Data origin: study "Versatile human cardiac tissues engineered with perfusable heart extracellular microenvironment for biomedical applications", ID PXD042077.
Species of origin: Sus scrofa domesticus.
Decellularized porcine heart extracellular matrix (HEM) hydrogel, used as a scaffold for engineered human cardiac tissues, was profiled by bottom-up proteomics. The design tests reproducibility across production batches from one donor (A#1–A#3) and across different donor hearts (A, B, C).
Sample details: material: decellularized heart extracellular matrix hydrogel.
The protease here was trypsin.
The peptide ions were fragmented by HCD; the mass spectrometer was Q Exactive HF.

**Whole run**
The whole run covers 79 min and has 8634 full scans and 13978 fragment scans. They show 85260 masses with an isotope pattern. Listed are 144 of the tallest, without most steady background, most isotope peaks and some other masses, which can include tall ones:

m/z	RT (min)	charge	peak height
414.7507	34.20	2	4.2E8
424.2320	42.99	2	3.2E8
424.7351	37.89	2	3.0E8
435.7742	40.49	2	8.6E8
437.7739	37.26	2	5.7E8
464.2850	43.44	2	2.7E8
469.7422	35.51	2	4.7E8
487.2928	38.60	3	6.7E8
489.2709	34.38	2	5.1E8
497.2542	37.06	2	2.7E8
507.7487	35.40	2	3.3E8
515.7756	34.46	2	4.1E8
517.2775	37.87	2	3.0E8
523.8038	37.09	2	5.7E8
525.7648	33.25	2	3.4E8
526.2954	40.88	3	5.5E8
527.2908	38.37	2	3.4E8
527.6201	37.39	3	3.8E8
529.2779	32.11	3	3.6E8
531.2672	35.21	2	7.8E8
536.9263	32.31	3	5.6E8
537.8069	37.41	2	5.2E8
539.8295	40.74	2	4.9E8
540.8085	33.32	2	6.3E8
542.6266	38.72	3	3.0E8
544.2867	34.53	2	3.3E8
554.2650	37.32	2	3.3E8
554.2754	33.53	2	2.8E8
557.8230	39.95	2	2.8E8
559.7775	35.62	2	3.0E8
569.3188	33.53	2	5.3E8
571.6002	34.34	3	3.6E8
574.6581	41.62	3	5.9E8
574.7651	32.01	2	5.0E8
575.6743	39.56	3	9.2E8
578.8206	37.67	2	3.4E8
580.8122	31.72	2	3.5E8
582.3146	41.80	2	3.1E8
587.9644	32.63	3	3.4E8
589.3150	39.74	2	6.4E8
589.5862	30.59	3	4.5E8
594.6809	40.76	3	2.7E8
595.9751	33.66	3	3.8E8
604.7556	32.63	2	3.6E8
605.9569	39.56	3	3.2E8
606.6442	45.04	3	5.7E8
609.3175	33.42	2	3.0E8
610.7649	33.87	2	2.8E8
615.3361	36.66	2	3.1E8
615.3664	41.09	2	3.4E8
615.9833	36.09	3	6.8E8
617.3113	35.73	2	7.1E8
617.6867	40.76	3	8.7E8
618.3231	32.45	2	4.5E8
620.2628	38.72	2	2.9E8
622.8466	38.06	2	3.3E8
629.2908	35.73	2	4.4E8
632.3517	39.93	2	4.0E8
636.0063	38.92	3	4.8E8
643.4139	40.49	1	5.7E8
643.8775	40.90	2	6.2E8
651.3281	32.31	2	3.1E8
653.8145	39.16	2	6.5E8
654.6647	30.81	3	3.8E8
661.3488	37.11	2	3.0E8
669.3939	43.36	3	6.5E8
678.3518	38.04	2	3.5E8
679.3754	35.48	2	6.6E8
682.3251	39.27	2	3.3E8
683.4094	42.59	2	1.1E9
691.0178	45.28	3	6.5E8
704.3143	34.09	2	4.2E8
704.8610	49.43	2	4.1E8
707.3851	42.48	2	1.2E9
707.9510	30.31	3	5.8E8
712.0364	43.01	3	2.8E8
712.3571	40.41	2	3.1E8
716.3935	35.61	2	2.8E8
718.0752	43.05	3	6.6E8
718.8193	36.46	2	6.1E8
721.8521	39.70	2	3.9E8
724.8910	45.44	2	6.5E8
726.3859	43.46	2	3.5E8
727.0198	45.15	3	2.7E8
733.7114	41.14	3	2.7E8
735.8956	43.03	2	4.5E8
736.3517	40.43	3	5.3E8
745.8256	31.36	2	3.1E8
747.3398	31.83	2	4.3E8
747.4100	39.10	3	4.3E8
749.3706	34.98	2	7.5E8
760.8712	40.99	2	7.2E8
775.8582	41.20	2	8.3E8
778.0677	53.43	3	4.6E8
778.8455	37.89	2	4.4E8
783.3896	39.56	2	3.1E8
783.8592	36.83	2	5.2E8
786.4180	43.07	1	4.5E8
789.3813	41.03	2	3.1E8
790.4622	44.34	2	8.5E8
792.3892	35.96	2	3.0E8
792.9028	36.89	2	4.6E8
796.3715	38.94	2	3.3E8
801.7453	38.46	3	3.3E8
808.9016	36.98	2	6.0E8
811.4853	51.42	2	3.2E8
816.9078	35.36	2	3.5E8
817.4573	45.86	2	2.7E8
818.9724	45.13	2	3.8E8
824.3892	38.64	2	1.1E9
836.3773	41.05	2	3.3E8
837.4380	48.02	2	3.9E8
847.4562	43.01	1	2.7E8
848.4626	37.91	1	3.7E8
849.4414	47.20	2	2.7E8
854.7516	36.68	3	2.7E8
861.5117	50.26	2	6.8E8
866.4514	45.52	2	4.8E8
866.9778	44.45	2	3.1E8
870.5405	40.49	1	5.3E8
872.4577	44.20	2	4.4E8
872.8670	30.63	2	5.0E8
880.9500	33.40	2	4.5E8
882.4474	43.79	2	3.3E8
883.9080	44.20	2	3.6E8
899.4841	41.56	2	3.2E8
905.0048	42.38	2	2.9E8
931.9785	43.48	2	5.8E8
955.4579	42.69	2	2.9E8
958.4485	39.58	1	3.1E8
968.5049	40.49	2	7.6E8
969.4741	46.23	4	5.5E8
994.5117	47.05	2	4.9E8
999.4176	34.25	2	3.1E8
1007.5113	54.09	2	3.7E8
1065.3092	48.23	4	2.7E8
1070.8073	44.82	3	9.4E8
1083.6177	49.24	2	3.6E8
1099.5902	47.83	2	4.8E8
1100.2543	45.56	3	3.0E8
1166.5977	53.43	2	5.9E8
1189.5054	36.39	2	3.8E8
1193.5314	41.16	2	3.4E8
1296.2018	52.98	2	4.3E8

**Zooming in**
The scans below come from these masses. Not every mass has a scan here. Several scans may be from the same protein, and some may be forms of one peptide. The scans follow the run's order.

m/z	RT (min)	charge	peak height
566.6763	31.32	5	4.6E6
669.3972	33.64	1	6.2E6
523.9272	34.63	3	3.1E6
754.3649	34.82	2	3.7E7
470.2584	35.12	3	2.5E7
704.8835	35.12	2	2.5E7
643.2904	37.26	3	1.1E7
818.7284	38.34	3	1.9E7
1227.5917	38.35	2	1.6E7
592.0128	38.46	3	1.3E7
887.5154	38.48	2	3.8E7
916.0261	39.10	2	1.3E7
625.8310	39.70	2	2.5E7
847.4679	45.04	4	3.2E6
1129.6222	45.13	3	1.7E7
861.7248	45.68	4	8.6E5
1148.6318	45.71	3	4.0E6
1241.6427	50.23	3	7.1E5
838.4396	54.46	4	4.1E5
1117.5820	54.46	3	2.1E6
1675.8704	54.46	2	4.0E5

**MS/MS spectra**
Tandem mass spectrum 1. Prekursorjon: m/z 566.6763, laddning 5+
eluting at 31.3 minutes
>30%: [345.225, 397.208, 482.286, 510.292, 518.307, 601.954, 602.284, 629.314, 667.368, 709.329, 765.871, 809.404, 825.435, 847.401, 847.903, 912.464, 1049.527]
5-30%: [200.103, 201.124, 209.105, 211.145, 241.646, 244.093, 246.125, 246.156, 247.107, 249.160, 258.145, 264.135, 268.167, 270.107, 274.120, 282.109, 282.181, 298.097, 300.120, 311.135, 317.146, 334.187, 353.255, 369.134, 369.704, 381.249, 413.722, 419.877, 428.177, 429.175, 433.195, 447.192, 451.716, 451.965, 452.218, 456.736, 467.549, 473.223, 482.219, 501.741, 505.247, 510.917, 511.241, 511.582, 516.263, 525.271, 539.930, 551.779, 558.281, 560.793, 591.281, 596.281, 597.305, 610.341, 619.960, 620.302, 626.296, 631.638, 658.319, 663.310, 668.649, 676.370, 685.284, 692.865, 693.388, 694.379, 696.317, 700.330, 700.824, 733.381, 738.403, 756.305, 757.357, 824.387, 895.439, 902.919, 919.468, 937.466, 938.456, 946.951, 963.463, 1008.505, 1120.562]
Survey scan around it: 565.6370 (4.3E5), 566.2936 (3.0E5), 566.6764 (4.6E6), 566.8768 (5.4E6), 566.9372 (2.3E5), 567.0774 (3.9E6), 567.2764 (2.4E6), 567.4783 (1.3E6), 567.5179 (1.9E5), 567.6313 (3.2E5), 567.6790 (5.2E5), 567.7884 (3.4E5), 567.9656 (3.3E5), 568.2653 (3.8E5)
Top candidate: LPAVEPSDQAQYLC(+57.02)HAHSSAGQHVAR
Est. probability: 0.98
From: Basement membrane-specific heparan sulfate proteoglycan core protein (A0A481BCW8)
Fragment annotation:
200.103,QA internal
209.105,HA internal
211.145,b2
241.646,y4^2+
244.093,DQ internal
246.125,LC(+57.02)-CO internal
246.156,y2
268.167,PAV internal
274.120,LC(+57.02) internal
282.109,PSD-H2O internal
282.181,b3
298.097,C(+57.02)H internal
300.120,PSD internal
334.187,y6^2+
345.225,y3
353.255,a4
369.134,C(+57.02)HA internal
369.704,y7^2+
381.249,b4
397.208,PAVE internal
419.877,y12^3+
428.177,PSDQ internal
433.195,HAHS internal
456.736,y9^2+
473.223,y13^3+
482.219,LC(+57.02)HA internal
482.286,y4
510.292,b5
510.917,y14^3+
516.263,y10-H2O^2+
525.271,y10^2+
551.779,y11-H2O^2+
610.341,y5
620.302,y12-H2O^2+
629.314,y12^2+
631.638,y17^3+
667.368,y6
676.370,b7-H2O
694.379,b7
700.330,y13-H2O^2+
700.824,y13-NH3^2+
709.329,y13^2+
738.403,y7
757.357,y14-NH3^2+
765.871,y14^2+
809.404,b8
825.435,y8
847.401,y15^2+
847.903,y15^2+ M+1
895.439,y9-NH3
902.919,y16-NH3^2+
912.464,y9
937.466,b9
946.951,y17^2+
1008.505,b10
1049.527,y10
1120.562,y11

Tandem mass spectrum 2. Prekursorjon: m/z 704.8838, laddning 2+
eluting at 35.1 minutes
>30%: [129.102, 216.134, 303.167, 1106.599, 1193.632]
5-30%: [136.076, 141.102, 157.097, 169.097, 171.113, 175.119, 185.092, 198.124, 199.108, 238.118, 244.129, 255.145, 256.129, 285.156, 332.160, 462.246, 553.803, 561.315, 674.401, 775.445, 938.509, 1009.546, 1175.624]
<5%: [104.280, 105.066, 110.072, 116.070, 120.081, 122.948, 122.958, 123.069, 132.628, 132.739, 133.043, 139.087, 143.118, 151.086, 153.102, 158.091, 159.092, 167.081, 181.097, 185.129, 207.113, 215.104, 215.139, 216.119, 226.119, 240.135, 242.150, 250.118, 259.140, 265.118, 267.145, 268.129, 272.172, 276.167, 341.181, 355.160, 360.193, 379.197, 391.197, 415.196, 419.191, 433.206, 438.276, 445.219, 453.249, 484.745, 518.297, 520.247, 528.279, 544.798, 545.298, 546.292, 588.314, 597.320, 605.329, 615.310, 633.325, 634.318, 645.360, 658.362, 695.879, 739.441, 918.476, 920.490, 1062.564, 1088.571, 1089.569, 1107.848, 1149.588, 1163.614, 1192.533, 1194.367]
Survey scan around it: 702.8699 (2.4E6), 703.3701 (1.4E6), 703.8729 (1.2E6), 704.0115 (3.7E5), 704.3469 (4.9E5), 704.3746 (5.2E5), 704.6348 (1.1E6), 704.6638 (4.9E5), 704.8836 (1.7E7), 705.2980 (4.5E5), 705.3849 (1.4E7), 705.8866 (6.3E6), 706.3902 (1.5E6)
Top candidate: SKSPAYTLVWTR
Est. probability: 0.99
From: Basement membrane-specific heparan sulfate proteoglycan core protein (A0A481BCW8)
Fragment annotation:
136.076,immonium Y
141.102,PA-CO internal
157.097,SP-CO internal
158.091,y1-NH3
159.092,immonium W
167.081,SP-H2O internal
169.097,PA internal
175.119,y1
185.092,SP internal
198.124,b2-H2O
199.108,b2-NH3
215.139,TL internal
216.134,b2
238.118,SPA-H2O internal
256.129,SPA internal
259.140,y2-NH3
265.118,YT internal
276.167,y2
285.156,b3-H2O
303.167,b3
332.160,PAY internal
419.191,SPAY internal
433.206,PAYT internal
445.219,y3-NH3
453.249,b5-H2O
462.246,y3
544.798,y9-H2O^2+
545.298,y9-H2O^2+ M+1
546.292,PAYTL internal
553.803,y9^2+
561.315,y4
588.314,y10-H2O^2+
597.320,y10^2+
634.318,b6
645.360,PAYTLV internal
674.401,y5
695.879,parent-H2O^2+
775.445,y6
938.509,y7
1009.546,y8
1089.569,y9-NH3
1106.599,y9
1175.624,y10-H2O
1193.632,y10

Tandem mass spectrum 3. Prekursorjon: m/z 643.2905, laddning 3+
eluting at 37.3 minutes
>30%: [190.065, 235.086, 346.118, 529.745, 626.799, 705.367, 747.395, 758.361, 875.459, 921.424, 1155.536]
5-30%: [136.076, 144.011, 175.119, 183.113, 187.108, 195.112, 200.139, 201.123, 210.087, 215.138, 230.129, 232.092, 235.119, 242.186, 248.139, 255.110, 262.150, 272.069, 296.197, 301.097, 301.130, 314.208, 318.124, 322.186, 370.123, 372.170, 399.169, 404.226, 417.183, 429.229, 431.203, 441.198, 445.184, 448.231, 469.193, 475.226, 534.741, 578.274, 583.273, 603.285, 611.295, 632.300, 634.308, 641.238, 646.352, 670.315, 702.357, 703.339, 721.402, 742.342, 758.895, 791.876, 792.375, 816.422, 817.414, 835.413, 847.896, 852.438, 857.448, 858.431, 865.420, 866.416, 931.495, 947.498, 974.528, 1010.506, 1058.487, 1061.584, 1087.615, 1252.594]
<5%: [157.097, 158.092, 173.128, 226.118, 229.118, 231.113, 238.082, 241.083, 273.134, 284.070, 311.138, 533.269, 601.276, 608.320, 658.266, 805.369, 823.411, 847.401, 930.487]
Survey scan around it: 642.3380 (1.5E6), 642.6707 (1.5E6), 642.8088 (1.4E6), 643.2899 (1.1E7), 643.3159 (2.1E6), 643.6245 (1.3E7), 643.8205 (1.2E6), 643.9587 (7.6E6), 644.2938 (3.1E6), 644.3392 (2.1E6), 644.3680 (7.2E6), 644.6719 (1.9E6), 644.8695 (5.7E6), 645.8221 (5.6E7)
Top candidate: (+57.02)-C(+57.02)QVSGSPPHYFYWSR
Est. probability: 0.75
From: Basement membrane-specific heparan sulfate proteoglycan core protein (A0A481BCW8), if the peptide is right
Fragment annotation:
136.076,immonium Y
158.092,y1-NH3
175.119,y1
187.108,VS internal
190.065,a1
195.112,PP internal
232.092,SGS internal
235.119,PH internal
262.150,y2
273.134,HY-CO internal
301.130,HY internal
311.138,YF internal
318.124,a2
346.118,b2
431.203,y3-NH3
445.184,b3
448.231,y3
529.745,y7^2+
578.274,y8^2+
611.295,y4
626.799,y9^2+
658.266,b6-H2O
670.315,y10^2+
742.342,y12^2+
758.361,y5
791.876,y13^2+
792.375,y13^2+ M+1
805.369,PPHYFY internal
847.401,y14-NH3^2+
847.896,y14-NH3^2+ M+1
921.424,y6
1058.487,y7
1155.536,y8
1252.594,y9

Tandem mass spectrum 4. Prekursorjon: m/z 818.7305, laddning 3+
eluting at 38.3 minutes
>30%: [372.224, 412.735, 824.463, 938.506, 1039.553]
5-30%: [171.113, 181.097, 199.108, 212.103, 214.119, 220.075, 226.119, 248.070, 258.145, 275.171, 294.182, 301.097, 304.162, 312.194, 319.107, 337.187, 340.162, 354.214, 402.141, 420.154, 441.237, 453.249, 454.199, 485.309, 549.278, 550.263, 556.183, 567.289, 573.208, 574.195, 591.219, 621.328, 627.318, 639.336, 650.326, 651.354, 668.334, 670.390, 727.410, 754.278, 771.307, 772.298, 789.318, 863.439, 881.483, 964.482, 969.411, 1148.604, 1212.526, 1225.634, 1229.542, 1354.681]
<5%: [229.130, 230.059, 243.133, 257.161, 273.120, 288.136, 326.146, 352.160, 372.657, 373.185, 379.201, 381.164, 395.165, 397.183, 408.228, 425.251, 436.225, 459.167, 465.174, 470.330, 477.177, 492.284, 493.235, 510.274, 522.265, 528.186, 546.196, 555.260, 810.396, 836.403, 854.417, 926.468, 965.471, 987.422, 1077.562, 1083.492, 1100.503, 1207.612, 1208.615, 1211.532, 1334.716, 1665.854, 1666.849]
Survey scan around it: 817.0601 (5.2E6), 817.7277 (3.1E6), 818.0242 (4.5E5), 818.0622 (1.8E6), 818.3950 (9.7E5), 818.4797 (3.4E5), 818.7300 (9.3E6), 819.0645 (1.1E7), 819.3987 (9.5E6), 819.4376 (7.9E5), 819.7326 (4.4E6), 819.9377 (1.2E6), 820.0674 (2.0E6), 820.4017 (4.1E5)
Top candidate: C(+57.02)SATGNPTPTLEWTGGPGGQLPQK
Est. probability: 0.99
From: Basement membrane-specific heparan sulfate proteoglycan core protein (A0A481BCW8)
Fragment annotation:
171.113,PT-CO internal
181.097,PT-H2O internal
199.108,PT internal
212.103,NP internal
220.075,a2
226.119,PQ internal
230.059,b2-H2O
243.133,LE internal
248.070,b2
257.161,y2-H2O
258.145,y2-NH3
273.120,TGN internal
275.171,y2
288.136,WT internal
294.182,PTL-H2O internal
301.097,b3-H2O
312.194,PTL internal
319.107,b3
340.162,PGGQ internal
354.214,y3-H2O
372.224,y3
402.141,b4-H2O
412.735,y8^2+
420.154,b4
441.237,PTLE internal
459.167,b5-H2O
477.177,b5
485.309,y4
573.208,b6-H2O
574.195,b6-NH3
591.219,b6
639.336,PTPTLE internal
670.390,y6
727.410,y7
771.307,b8-H2O
772.298,b8-NH3
789.318,b8
824.463,y8
881.483,y9
938.506,y10
969.411,b10-H2O
987.422,b10
1039.553,y11
1100.503,b11
1207.612,y12-H2O
1208.615,y12-NH3
1211.532,b12-H2O
1212.526,b12-NH3
1225.634,y12
1229.542,b12
1354.681,y13
1665.854,y16
1666.849,y16 M+1

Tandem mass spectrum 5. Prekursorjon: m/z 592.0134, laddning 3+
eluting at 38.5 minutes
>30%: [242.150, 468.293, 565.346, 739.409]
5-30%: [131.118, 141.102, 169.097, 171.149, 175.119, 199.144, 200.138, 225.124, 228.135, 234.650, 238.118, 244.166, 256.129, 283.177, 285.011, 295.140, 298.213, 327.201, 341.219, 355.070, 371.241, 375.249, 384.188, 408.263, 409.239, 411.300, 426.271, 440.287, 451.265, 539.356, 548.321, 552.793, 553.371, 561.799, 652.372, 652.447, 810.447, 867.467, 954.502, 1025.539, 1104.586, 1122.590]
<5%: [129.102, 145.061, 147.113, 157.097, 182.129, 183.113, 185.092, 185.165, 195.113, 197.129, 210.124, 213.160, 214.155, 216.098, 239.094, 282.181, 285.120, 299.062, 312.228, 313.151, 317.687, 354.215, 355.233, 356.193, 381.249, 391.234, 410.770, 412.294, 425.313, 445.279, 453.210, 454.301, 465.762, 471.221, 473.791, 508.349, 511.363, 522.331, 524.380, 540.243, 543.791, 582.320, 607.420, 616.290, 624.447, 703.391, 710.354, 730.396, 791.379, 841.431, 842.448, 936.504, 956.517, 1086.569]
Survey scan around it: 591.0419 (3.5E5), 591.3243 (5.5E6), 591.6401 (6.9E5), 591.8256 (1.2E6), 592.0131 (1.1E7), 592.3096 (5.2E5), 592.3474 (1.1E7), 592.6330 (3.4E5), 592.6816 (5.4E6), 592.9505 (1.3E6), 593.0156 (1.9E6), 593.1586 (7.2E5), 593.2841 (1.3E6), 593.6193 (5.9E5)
Top candidate: IQVVVLPASGASSPPPVR
Est. probability: 0.99
From: Basement membrane-specific heparan sulfate proteoglycan core protein (A0A481BCW8)
Fragment annotation:
141.102,PA-CO internal
145.061,SG internal
157.097,SP-CO internal
169.097,PA internal
171.149,VV-CO internal
175.119,y1
185.092,SP internal
185.165,VL-CO internal
195.113,PP internal
197.129,PV internal
199.144,VV internal
200.138,QV-CO internal
213.160,VL internal
214.155,a2
216.098,ASG internal
225.124,b2-NH3
228.135,QV internal
234.650,y4^2+
238.118,PAS-H2O internal
242.150,b2
256.129,PAS internal
282.181,LPA internal
283.177,y5^2+
298.213,VVV internal
312.228,VVL internal
313.151,PASG internal
317.687,y6-H2O^2+
327.201,QVV internal
341.219,b3
354.215,y3-NH3
371.241,y3
381.249,VLPA internal
384.188,PASGA internal
391.234,PPPV internal
412.294,a4
426.271,QVVV internal
440.287,b4
451.265,y4-NH3
468.293,y4
471.221,PASGAS internal
511.363,a5
522.331,b5-NH3
539.356,b5
548.321,y5-NH3
552.793,y12-H2O^2+
561.799,y12^2+
565.346,y5
652.372,y6
739.409,y7
810.447,y8
867.467,y9
954.502,y10
1025.539,y11
1104.586,y12-H2O
1122.590,y12

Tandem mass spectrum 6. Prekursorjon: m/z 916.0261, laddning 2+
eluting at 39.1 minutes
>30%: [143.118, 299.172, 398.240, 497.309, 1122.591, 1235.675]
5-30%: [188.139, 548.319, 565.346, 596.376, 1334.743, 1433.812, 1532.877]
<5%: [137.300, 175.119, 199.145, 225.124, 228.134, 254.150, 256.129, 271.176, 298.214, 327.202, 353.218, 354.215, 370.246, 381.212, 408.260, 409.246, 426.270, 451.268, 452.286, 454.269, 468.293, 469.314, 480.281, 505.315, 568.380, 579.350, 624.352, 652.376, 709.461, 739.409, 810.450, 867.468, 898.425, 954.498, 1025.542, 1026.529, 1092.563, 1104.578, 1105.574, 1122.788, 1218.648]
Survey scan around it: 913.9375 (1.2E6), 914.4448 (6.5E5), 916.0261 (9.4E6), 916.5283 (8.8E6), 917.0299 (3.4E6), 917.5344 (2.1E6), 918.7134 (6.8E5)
Relative to scan 5, this peptide measures about 57.02 Da heavier. Recurring here: scan 5's y5, y6, y7, y8, y9, y10, y11 and y12. Moved by the same mass: scan 5's b2 to 299.172, b3 to 398.240, b4 to 497.309, b5 to 596.376.
Top candidate: (+57.02)-IQVVVLPASGASSPPPVR
Est. probability: 0.70
From: Basement membrane-specific heparan sulfate proteoglycan core protein (A0A481BCW8), if the peptide is right
Fragment annotation:
143.118,a1
175.119,y1
199.145,VV internal
228.134,QV internal
256.129,PAS internal
271.176,a2
298.214,VVV internal
299.172,b2
327.202,QVV internal
354.215,y3-NH3
370.246,a3
381.212,b3-NH3
398.240,b3
426.270,QVVV internal
451.268,y4-NH3
468.293,y4
469.314,a4
480.281,b4-NH3
497.309,b4
548.319,y5-NH3
565.346,y5
568.380,a5
579.350,b5-NH3
596.376,b5
652.376,y6
709.461,b6
739.409,y7
810.450,y8
867.468,y9
954.498,y10
1025.542,y11
1104.578,y12-H2O
1105.574,y12-NH3
1122.591,y12
1218.648,y13-NH3
1235.675,y13
1334.743,y14
1433.812,y15
1532.877,y16

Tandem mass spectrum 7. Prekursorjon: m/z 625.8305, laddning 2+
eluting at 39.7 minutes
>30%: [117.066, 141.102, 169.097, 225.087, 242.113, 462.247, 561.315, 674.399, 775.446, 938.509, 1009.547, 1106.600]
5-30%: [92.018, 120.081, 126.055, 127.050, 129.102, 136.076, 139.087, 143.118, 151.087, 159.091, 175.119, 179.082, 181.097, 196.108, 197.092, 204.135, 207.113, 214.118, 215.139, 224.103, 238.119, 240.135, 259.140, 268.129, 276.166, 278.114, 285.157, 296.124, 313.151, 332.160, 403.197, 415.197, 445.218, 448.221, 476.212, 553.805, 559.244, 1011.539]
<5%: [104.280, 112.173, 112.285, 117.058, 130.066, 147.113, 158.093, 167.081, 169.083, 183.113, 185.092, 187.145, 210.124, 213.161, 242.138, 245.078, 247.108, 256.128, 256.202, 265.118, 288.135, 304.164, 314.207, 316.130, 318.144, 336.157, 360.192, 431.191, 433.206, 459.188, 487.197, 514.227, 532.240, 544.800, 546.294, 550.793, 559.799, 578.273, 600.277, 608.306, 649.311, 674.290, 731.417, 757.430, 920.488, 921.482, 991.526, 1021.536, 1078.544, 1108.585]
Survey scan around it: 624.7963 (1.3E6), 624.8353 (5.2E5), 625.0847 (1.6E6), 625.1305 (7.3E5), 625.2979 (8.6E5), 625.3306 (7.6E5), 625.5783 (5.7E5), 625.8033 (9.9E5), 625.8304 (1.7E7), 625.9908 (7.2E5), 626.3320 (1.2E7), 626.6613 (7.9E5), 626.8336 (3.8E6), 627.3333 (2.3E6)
Relative to scan 2, this peptide measures about 158.11 Da lighter. Shared peaks include that scan's y3, y4, y5, y6, y7, y8, y9 and y9^2+. Shifted by that mass: scan 2's b6 to 476.212 (b4 here).
Top candidate: (+57.02)-SPAYTLVWTR
Est. probability: 0.75
From: Basement membrane-specific heparan sulfate proteoglycan core protein (A0A481BCW8), if the peptide is right
Fragment annotation:
117.066,a1
136.076,immonium Y
141.102,PA-CO internal
158.093,y1-NH3
159.091,immonium W
169.097,PA internal
175.119,y1
187.145,TL-CO internal
213.161,LV internal
214.118,a2
215.139,TL internal
224.103,b2-H2O
242.113,b2
247.108,YT-H2O internal
259.140,y2-NH3
265.118,YT internal
276.166,y2
285.157,a3
288.135,WT internal
313.151,b3
314.207,TLV internal
318.144,AYT-H2O internal
332.160,PAY internal
336.157,AYT internal
433.206,PAYT internal
445.218,y3-NH3
448.221,a4
462.247,y3
476.212,b4
544.800,y9-H2O^2+
546.294,PAYTL internal
553.805,y9^2+
561.315,y4
674.399,y5
757.430,y6-H2O
775.446,y6
921.482,y7-NH3
938.509,y7
1009.547,y8
1106.600,y9

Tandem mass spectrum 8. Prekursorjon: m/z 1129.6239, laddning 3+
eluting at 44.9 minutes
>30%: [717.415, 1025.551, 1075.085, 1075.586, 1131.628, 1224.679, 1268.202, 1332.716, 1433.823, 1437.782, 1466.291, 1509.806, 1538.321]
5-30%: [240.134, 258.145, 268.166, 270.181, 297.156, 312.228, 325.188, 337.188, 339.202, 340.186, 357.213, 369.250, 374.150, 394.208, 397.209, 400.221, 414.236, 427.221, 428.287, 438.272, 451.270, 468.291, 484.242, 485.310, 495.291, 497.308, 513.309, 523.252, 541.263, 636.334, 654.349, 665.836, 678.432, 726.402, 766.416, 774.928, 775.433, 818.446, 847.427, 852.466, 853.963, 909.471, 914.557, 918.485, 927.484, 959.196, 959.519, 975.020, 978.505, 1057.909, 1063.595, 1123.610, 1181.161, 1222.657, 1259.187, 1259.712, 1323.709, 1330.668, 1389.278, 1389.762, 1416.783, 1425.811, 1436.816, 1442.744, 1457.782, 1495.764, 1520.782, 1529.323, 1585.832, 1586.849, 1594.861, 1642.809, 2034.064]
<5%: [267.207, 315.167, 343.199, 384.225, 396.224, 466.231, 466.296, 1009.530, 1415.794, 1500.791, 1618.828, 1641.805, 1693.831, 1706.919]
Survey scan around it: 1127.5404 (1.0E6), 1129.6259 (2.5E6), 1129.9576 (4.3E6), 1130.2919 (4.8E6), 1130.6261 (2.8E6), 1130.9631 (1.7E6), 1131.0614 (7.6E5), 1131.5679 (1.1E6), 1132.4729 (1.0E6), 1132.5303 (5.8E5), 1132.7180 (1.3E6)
Top candidate: VVLGSGPLESSVLVTIEASDSGTGSIPRPIPPVR
Est. probability: 0.99
From: Basement membrane-specific heparan sulfate proteoglycan core protein (A0A481BCW8)
Fragment annotation:
240.134,LGS-H2O internal
258.145,LGS internal
268.166,GPL internal
270.181,VLG internal
312.228,b3
315.167,LGSG internal
340.186,PLE internal
357.213,VLGS internal
369.250,b4
397.209,GPLE internal
427.221,PLES internal
438.272,b5-H2O
451.270,y4-NH3
466.296,y8^2+
468.291,y4
485.310,a6
495.291,b6-H2O
513.309,b6
678.432,y6
717.415,y14^2+
766.416,y15-NH3^2+
774.928,y15^2+
775.433,y15^2+ M+1
818.446,y16^2+
853.963,y17^2+
909.471,y18-H2O^2+
914.557,y8-NH3
918.485,y18^2+
975.020,y19^2+
1025.551,y20^2+
1075.085,y21^2+
1075.586,y21^2+ M+1
1123.610,parent-H2O^3+
1131.628,y22^2+
1181.161,y23^2+
1224.679,y24^2+
1259.187,y25-H2O^2+
1268.202,y25^2+
1323.709,y26-H2O^2+
1332.716,y26^2+
1433.823,y14
1437.782,y28^2+
1457.782,y29-NH3^2+
1466.291,y29^2+
1500.791,y30-H2O^2+
1509.806,y30^2+
1529.323,y31-H2O^2+
1538.321,y31^2+
1594.861,y32^2+
1706.919,y17

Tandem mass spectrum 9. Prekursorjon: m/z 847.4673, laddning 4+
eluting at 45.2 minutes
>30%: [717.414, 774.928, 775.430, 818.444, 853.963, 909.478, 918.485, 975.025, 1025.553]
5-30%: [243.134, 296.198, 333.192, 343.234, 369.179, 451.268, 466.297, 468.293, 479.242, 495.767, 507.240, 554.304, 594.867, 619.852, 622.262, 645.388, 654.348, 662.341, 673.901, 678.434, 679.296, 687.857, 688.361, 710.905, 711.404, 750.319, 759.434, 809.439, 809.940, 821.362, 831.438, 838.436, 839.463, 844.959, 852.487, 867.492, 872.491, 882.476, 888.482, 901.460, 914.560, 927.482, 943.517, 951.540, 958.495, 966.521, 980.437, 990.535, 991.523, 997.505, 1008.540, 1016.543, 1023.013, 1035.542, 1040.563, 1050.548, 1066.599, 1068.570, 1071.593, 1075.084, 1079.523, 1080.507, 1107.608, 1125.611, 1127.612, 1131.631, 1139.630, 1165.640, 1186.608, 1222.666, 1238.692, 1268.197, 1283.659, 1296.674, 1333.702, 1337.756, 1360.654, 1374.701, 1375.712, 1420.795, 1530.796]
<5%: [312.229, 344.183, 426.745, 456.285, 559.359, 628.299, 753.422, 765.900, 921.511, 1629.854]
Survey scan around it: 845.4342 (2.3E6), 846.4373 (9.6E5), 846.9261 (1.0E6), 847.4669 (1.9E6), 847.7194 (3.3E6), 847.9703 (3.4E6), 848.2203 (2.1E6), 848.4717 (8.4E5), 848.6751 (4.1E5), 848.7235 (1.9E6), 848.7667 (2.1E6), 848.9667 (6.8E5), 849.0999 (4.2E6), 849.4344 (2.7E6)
Same neutral mass as scan 8, at another charge and at about the same time. Shared peaks include scan 8's y16^2+, y17^2+, y18^2+, y19^2+, y20^2+, y21^2+, y22^2+ and y25^2+.
Top candidate: VVLGSGPLESSVLVTIEASDSGTGSIPRPIPPVR
Est. probability: 0.99
From: Basement membrane-specific heparan sulfate proteoglycan core protein (A0A481BCW8)
Fragment annotation:
243.134,LE internal
312.229,b3
344.183,TIE internal
451.268,y4-NH3
456.285,b5
466.297,y8^2+
468.293,y4
594.867,y11^2+
645.388,y12^2+
673.901,y13^2+
678.434,y6
717.414,y14^2+
774.928,y15^2+
775.430,y15^2+ M+1
809.439,y16-H2O^2+
809.940,y16-NH3^2+
818.444,y16^2+
844.959,y17-H2O^2+
852.487,b9
853.963,y17^2+
909.478,y18-H2O^2+
914.560,y8-NH3
918.485,y18^2+
921.511,b10-H2O
966.521,y19-NH3^2+
975.025,y19^2+
1008.540,b11-H2O
1016.543,y20-H2O^2+
1025.553,y20^2+
1075.084,y21^2+
1107.608,b12-H2O
1125.611,b12
1131.631,y22^2+
1238.692,b13
1268.197,y25^2+
1337.756,b14
1420.795,b15-H2O

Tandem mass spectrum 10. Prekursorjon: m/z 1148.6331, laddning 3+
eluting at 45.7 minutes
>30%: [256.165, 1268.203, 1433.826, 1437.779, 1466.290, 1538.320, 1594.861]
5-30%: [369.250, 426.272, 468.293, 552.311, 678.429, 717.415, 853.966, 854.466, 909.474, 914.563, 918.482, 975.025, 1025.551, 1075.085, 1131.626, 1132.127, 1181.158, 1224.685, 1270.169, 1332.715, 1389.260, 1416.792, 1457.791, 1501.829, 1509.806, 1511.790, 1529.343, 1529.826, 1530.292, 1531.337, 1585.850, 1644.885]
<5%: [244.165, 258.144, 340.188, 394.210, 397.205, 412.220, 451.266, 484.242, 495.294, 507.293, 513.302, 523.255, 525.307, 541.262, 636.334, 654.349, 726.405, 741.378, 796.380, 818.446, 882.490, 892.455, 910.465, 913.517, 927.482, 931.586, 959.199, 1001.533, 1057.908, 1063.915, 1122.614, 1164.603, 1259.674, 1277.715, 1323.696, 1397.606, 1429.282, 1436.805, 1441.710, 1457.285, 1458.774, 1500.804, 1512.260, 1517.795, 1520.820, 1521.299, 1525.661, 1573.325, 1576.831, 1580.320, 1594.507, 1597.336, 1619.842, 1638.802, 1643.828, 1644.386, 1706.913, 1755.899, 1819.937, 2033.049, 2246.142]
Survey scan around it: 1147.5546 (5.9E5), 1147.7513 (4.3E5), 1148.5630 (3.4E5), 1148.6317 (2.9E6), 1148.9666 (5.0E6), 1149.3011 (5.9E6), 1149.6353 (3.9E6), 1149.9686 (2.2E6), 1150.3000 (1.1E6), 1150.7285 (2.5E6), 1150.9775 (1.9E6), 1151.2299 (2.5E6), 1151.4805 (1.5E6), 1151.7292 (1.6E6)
Against scan 8, the neutral mass is about 57.03 Da heavier. The peaks in common include that scan's y24^2+, y25^2+, y26^2+, y28^2+, y29^2+, y30^2+, y31^2+ and y32^2+. Shifted by that mass: that scan's b3 to 369.250, b4 to 426.272.
Top candidate: (+57.02)-VVLGSGPLESSVLVTIEASDSGTGSIPRPIPPVR
Est. probability: 0.85
From: Basement membrane-specific heparan sulfate proteoglycan core protein (A0A481BCW8)
Fragment annotation:
256.165,b2
258.144,LGS internal
340.188,PLE internal
369.250,b3
397.205,GPLE internal
426.272,b4
451.266,y4-NH3
468.293,y4
495.294,b5-H2O
513.302,b5
552.311,b6-H2O
678.429,y6
717.415,y14^2+
818.446,y16^2+
853.966,y17^2+
854.466,y17^2+ M+1
909.474,y18-H2O^2+
914.563,y8-NH3
918.482,y18^2+
931.586,y8
975.025,y19^2+
1025.551,y20^2+
1075.085,y21^2+
1122.614,y22-H2O^2+
1131.626,y22^2+
1132.127,y22^2+ M+1
1181.158,y23^2+
1224.685,y24^2+
1259.674,y25-NH3^2+
1268.203,y25^2+
1277.715,b13-H2O
1323.696,y26-H2O^2+
1332.715,y26^2+
1389.260,y27^2+
1416.792,y14-NH3
1429.282,y28-NH3^2+
1433.826,y14
1437.779,y28^2+
1457.285,y29-H2O^2+
1457.791,y29-NH3^2+
1466.290,y29^2+
1500.804,y30-H2O^2+
1509.806,y30^2+
1538.320,y31^2+
1576.831,b32-H2O^2+
1585.850,b32^2+
1594.861,y32^2+
1644.386,y33^2+
1644.885,y33^2+ M+1
1706.913,y17
2033.049,y20-NH3

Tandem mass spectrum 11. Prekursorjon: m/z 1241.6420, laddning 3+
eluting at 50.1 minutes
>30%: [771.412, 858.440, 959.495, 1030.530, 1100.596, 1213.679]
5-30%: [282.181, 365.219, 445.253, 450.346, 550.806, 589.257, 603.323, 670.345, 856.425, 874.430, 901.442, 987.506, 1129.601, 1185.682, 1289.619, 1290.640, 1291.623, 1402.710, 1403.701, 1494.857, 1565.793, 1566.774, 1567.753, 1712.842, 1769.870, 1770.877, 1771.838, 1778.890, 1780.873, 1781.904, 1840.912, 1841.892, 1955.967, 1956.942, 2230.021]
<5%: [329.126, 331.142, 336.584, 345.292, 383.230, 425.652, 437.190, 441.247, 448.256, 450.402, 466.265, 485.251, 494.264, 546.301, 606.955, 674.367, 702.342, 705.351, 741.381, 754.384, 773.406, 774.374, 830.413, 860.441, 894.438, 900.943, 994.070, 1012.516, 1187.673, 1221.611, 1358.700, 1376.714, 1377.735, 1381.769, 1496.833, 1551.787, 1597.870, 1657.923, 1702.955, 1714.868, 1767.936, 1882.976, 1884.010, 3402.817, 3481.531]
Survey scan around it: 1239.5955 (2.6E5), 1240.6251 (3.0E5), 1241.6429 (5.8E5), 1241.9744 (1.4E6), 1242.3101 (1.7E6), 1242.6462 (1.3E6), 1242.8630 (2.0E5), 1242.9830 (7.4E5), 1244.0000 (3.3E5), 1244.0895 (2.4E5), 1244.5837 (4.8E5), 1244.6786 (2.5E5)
Top candidate: SERTDIATLLIPAITTADAGFYLC(+57.02)VATSPAGTAQAR
Est. probability: 0.99
From: Basement membrane-specific heparan sulfate proteoglycan core protein (A0A481BCW8)
Fragment annotation:
282.181,IPA internal
331.142,C(+57.02)VA internal
383.230,PAIT internal
445.253,y4
485.251,b9-H2O^2+
494.264,b9^2+
546.301,y5
550.806,b10^2+
589.257,b5
603.323,y6
674.367,y7
702.342,b6
754.384,y8-NH3
771.412,y8
774.374,y15-H2O^2+
856.425,b8-H2O
858.440,y9
874.430,b8
959.495,y10
987.506,b9
1012.516,y11-H2O
1030.530,y11
1100.596,b10
1129.601,y12
1185.682,a11
1213.679,b11
1289.619,y13
1381.769,b13
1402.710,y14
1403.701,y14 M+1
1494.857,b14
1551.787,b30-H2O^2+
1565.793,y15
1712.842,y16
1769.870,y17
1770.877,y17 M+1
1840.912,y18

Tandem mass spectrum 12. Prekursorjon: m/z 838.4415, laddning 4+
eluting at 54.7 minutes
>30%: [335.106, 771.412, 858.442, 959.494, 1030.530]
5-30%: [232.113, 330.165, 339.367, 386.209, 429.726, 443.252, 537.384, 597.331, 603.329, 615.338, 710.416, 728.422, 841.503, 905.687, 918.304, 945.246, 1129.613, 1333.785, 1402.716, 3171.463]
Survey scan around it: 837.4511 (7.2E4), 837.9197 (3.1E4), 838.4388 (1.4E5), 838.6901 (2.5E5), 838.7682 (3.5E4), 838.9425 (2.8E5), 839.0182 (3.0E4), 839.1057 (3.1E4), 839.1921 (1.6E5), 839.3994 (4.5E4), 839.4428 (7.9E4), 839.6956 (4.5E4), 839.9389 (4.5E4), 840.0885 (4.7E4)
Compared with scan 11, this peptide measures about 372.17 Da lighter. Shared peaks include scan 11's y6, y8, y9, y10, y11 and y14. Moved by the same mass: scan 11's b6 to 330.165 (b3 here), b9 to 615.338 (b6 here), b10 to 728.422 (b7 here), b11 to 841.503 (b8 here).
Top candidate: TDIATLLIPAITTADAGFYLC(+57.02)VATSPAGTAQAR
Est. probability: 0.90
From: Basement membrane-specific heparan sulfate proteoglycan core protein (A0A481BCW8)
Fragment annotation:
330.165,b3
386.209,y8^2+
429.726,y9^2+
597.331,b6-H2O
603.329,y6
615.338,b6
710.416,b7-H2O
728.422,b7
771.412,y8
841.503,b8
858.442,y9
959.494,y10
1030.530,y11
1402.716,y14

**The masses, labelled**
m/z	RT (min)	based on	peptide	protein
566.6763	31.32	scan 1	LPAVEPSDQAQYLC(+57.02)HAHSSAGQHVAR	Basement membrane-specific heparan sulfate proteoglycan core protein (A0A481BCW8)
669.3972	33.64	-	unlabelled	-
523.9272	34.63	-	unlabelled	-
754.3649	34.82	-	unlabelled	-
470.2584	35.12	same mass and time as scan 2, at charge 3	SKSPAYTLVWTR	Basement membrane-specific heparan sulfate proteoglycan core protein (A0A481BCW8)
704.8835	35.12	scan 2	SKSPAYTLVWTR	Basement membrane-specific heparan sulfate proteoglycan core protein (A0A481BCW8)
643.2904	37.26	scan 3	(+57.02)-C(+57.02)QVSGSPPHYFYWSR (uncertain)	Basement membrane-specific heparan sulfate proteoglycan core protein (A0A481BCW8), if the peptide is right
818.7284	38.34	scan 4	C(+57.02)SATGNPTPTLEWTGGPGGQLPQK	Basement membrane-specific heparan sulfate proteoglycan core protein (A0A481BCW8)
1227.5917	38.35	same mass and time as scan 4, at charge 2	C(+57.02)SATGNPTPTLEWTGGPGGQLPQK	Basement membrane-specific heparan sulfate proteoglycan core protein (A0A481BCW8)
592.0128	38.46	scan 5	IQVVVLPASGASSPPPVR	Basement membrane-specific heparan sulfate proteoglycan core protein (A0A481BCW8)
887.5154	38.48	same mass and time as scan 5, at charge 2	IQVVVLPASGASSPPPVR	Basement membrane-specific heparan sulfate proteoglycan core protein (A0A481BCW8)
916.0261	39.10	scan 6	(+57.02)-IQVVVLPASGASSPPPVR (uncertain)	Basement membrane-specific heparan sulfate proteoglycan core protein (A0A481BCW8), if the peptide is right
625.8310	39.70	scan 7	(+57.02)-SPAYTLVWTR (uncertain)	Basement membrane-specific heparan sulfate proteoglycan core protein (A0A481BCW8), if the peptide is right
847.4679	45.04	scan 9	VVLGSGPLESSVLVTIEASDSGTGSIPRPIPPVR	Basement membrane-specific heparan sulfate proteoglycan core protein (A0A481BCW8)
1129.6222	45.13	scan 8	VVLGSGPLESSVLVTIEASDSGTGSIPRPIPPVR	Basement membrane-specific heparan sulfate proteoglycan core protein (A0A481BCW8)
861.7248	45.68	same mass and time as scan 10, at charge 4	(+57.02)-VVLGSGPLESSVLVTIEASDSGTGSIPRPIPPVR	Basement membrane-specific heparan sulfate proteoglycan core protein (A0A481BCW8)
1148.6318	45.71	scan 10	(+57.02)-VVLGSGPLESSVLVTIEASDSGTGSIPRPIPPVR	Basement membrane-specific heparan sulfate proteoglycan core protein (A0A481BCW8)
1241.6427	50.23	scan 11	SERTDIATLLIPAITTADAGFYLC(+57.02)VATSPAGTAQAR	Basement membrane-specific heparan sulfate proteoglycan core protein (A0A481BCW8)
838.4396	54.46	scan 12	TDIATLLIPAITTADAGFYLC(+57.02)VATSPAGTAQAR	Basement membrane-specific heparan sulfate proteoglycan core protein (A0A481BCW8)
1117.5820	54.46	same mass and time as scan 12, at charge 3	TDIATLLIPAITTADAGFYLC(+57.02)VATSPAGTAQAR	Basement membrane-specific heparan sulfate proteoglycan core protein (A0A481BCW8)
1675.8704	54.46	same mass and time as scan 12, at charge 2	TDIATLLIPAITTADAGFYLC(+57.02)VATSPAGTAQAR	Basement membrane-specific heparan sulfate proteoglycan core protein (A0A481BCW8)

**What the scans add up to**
- Scans 1, 2, 4, 5, 8, 9, 10, 11 and 12: 7 peptides of Basement membrane-specific heparan sulfate proteoglycan core protein (A0A481BCW8). These scans cover residues 1801-1812, 1891-1914, 1924-1949, 2006-2059 and 2229-2262 of its 4403 residues. Scans 3, 6 and 7 may belong here too.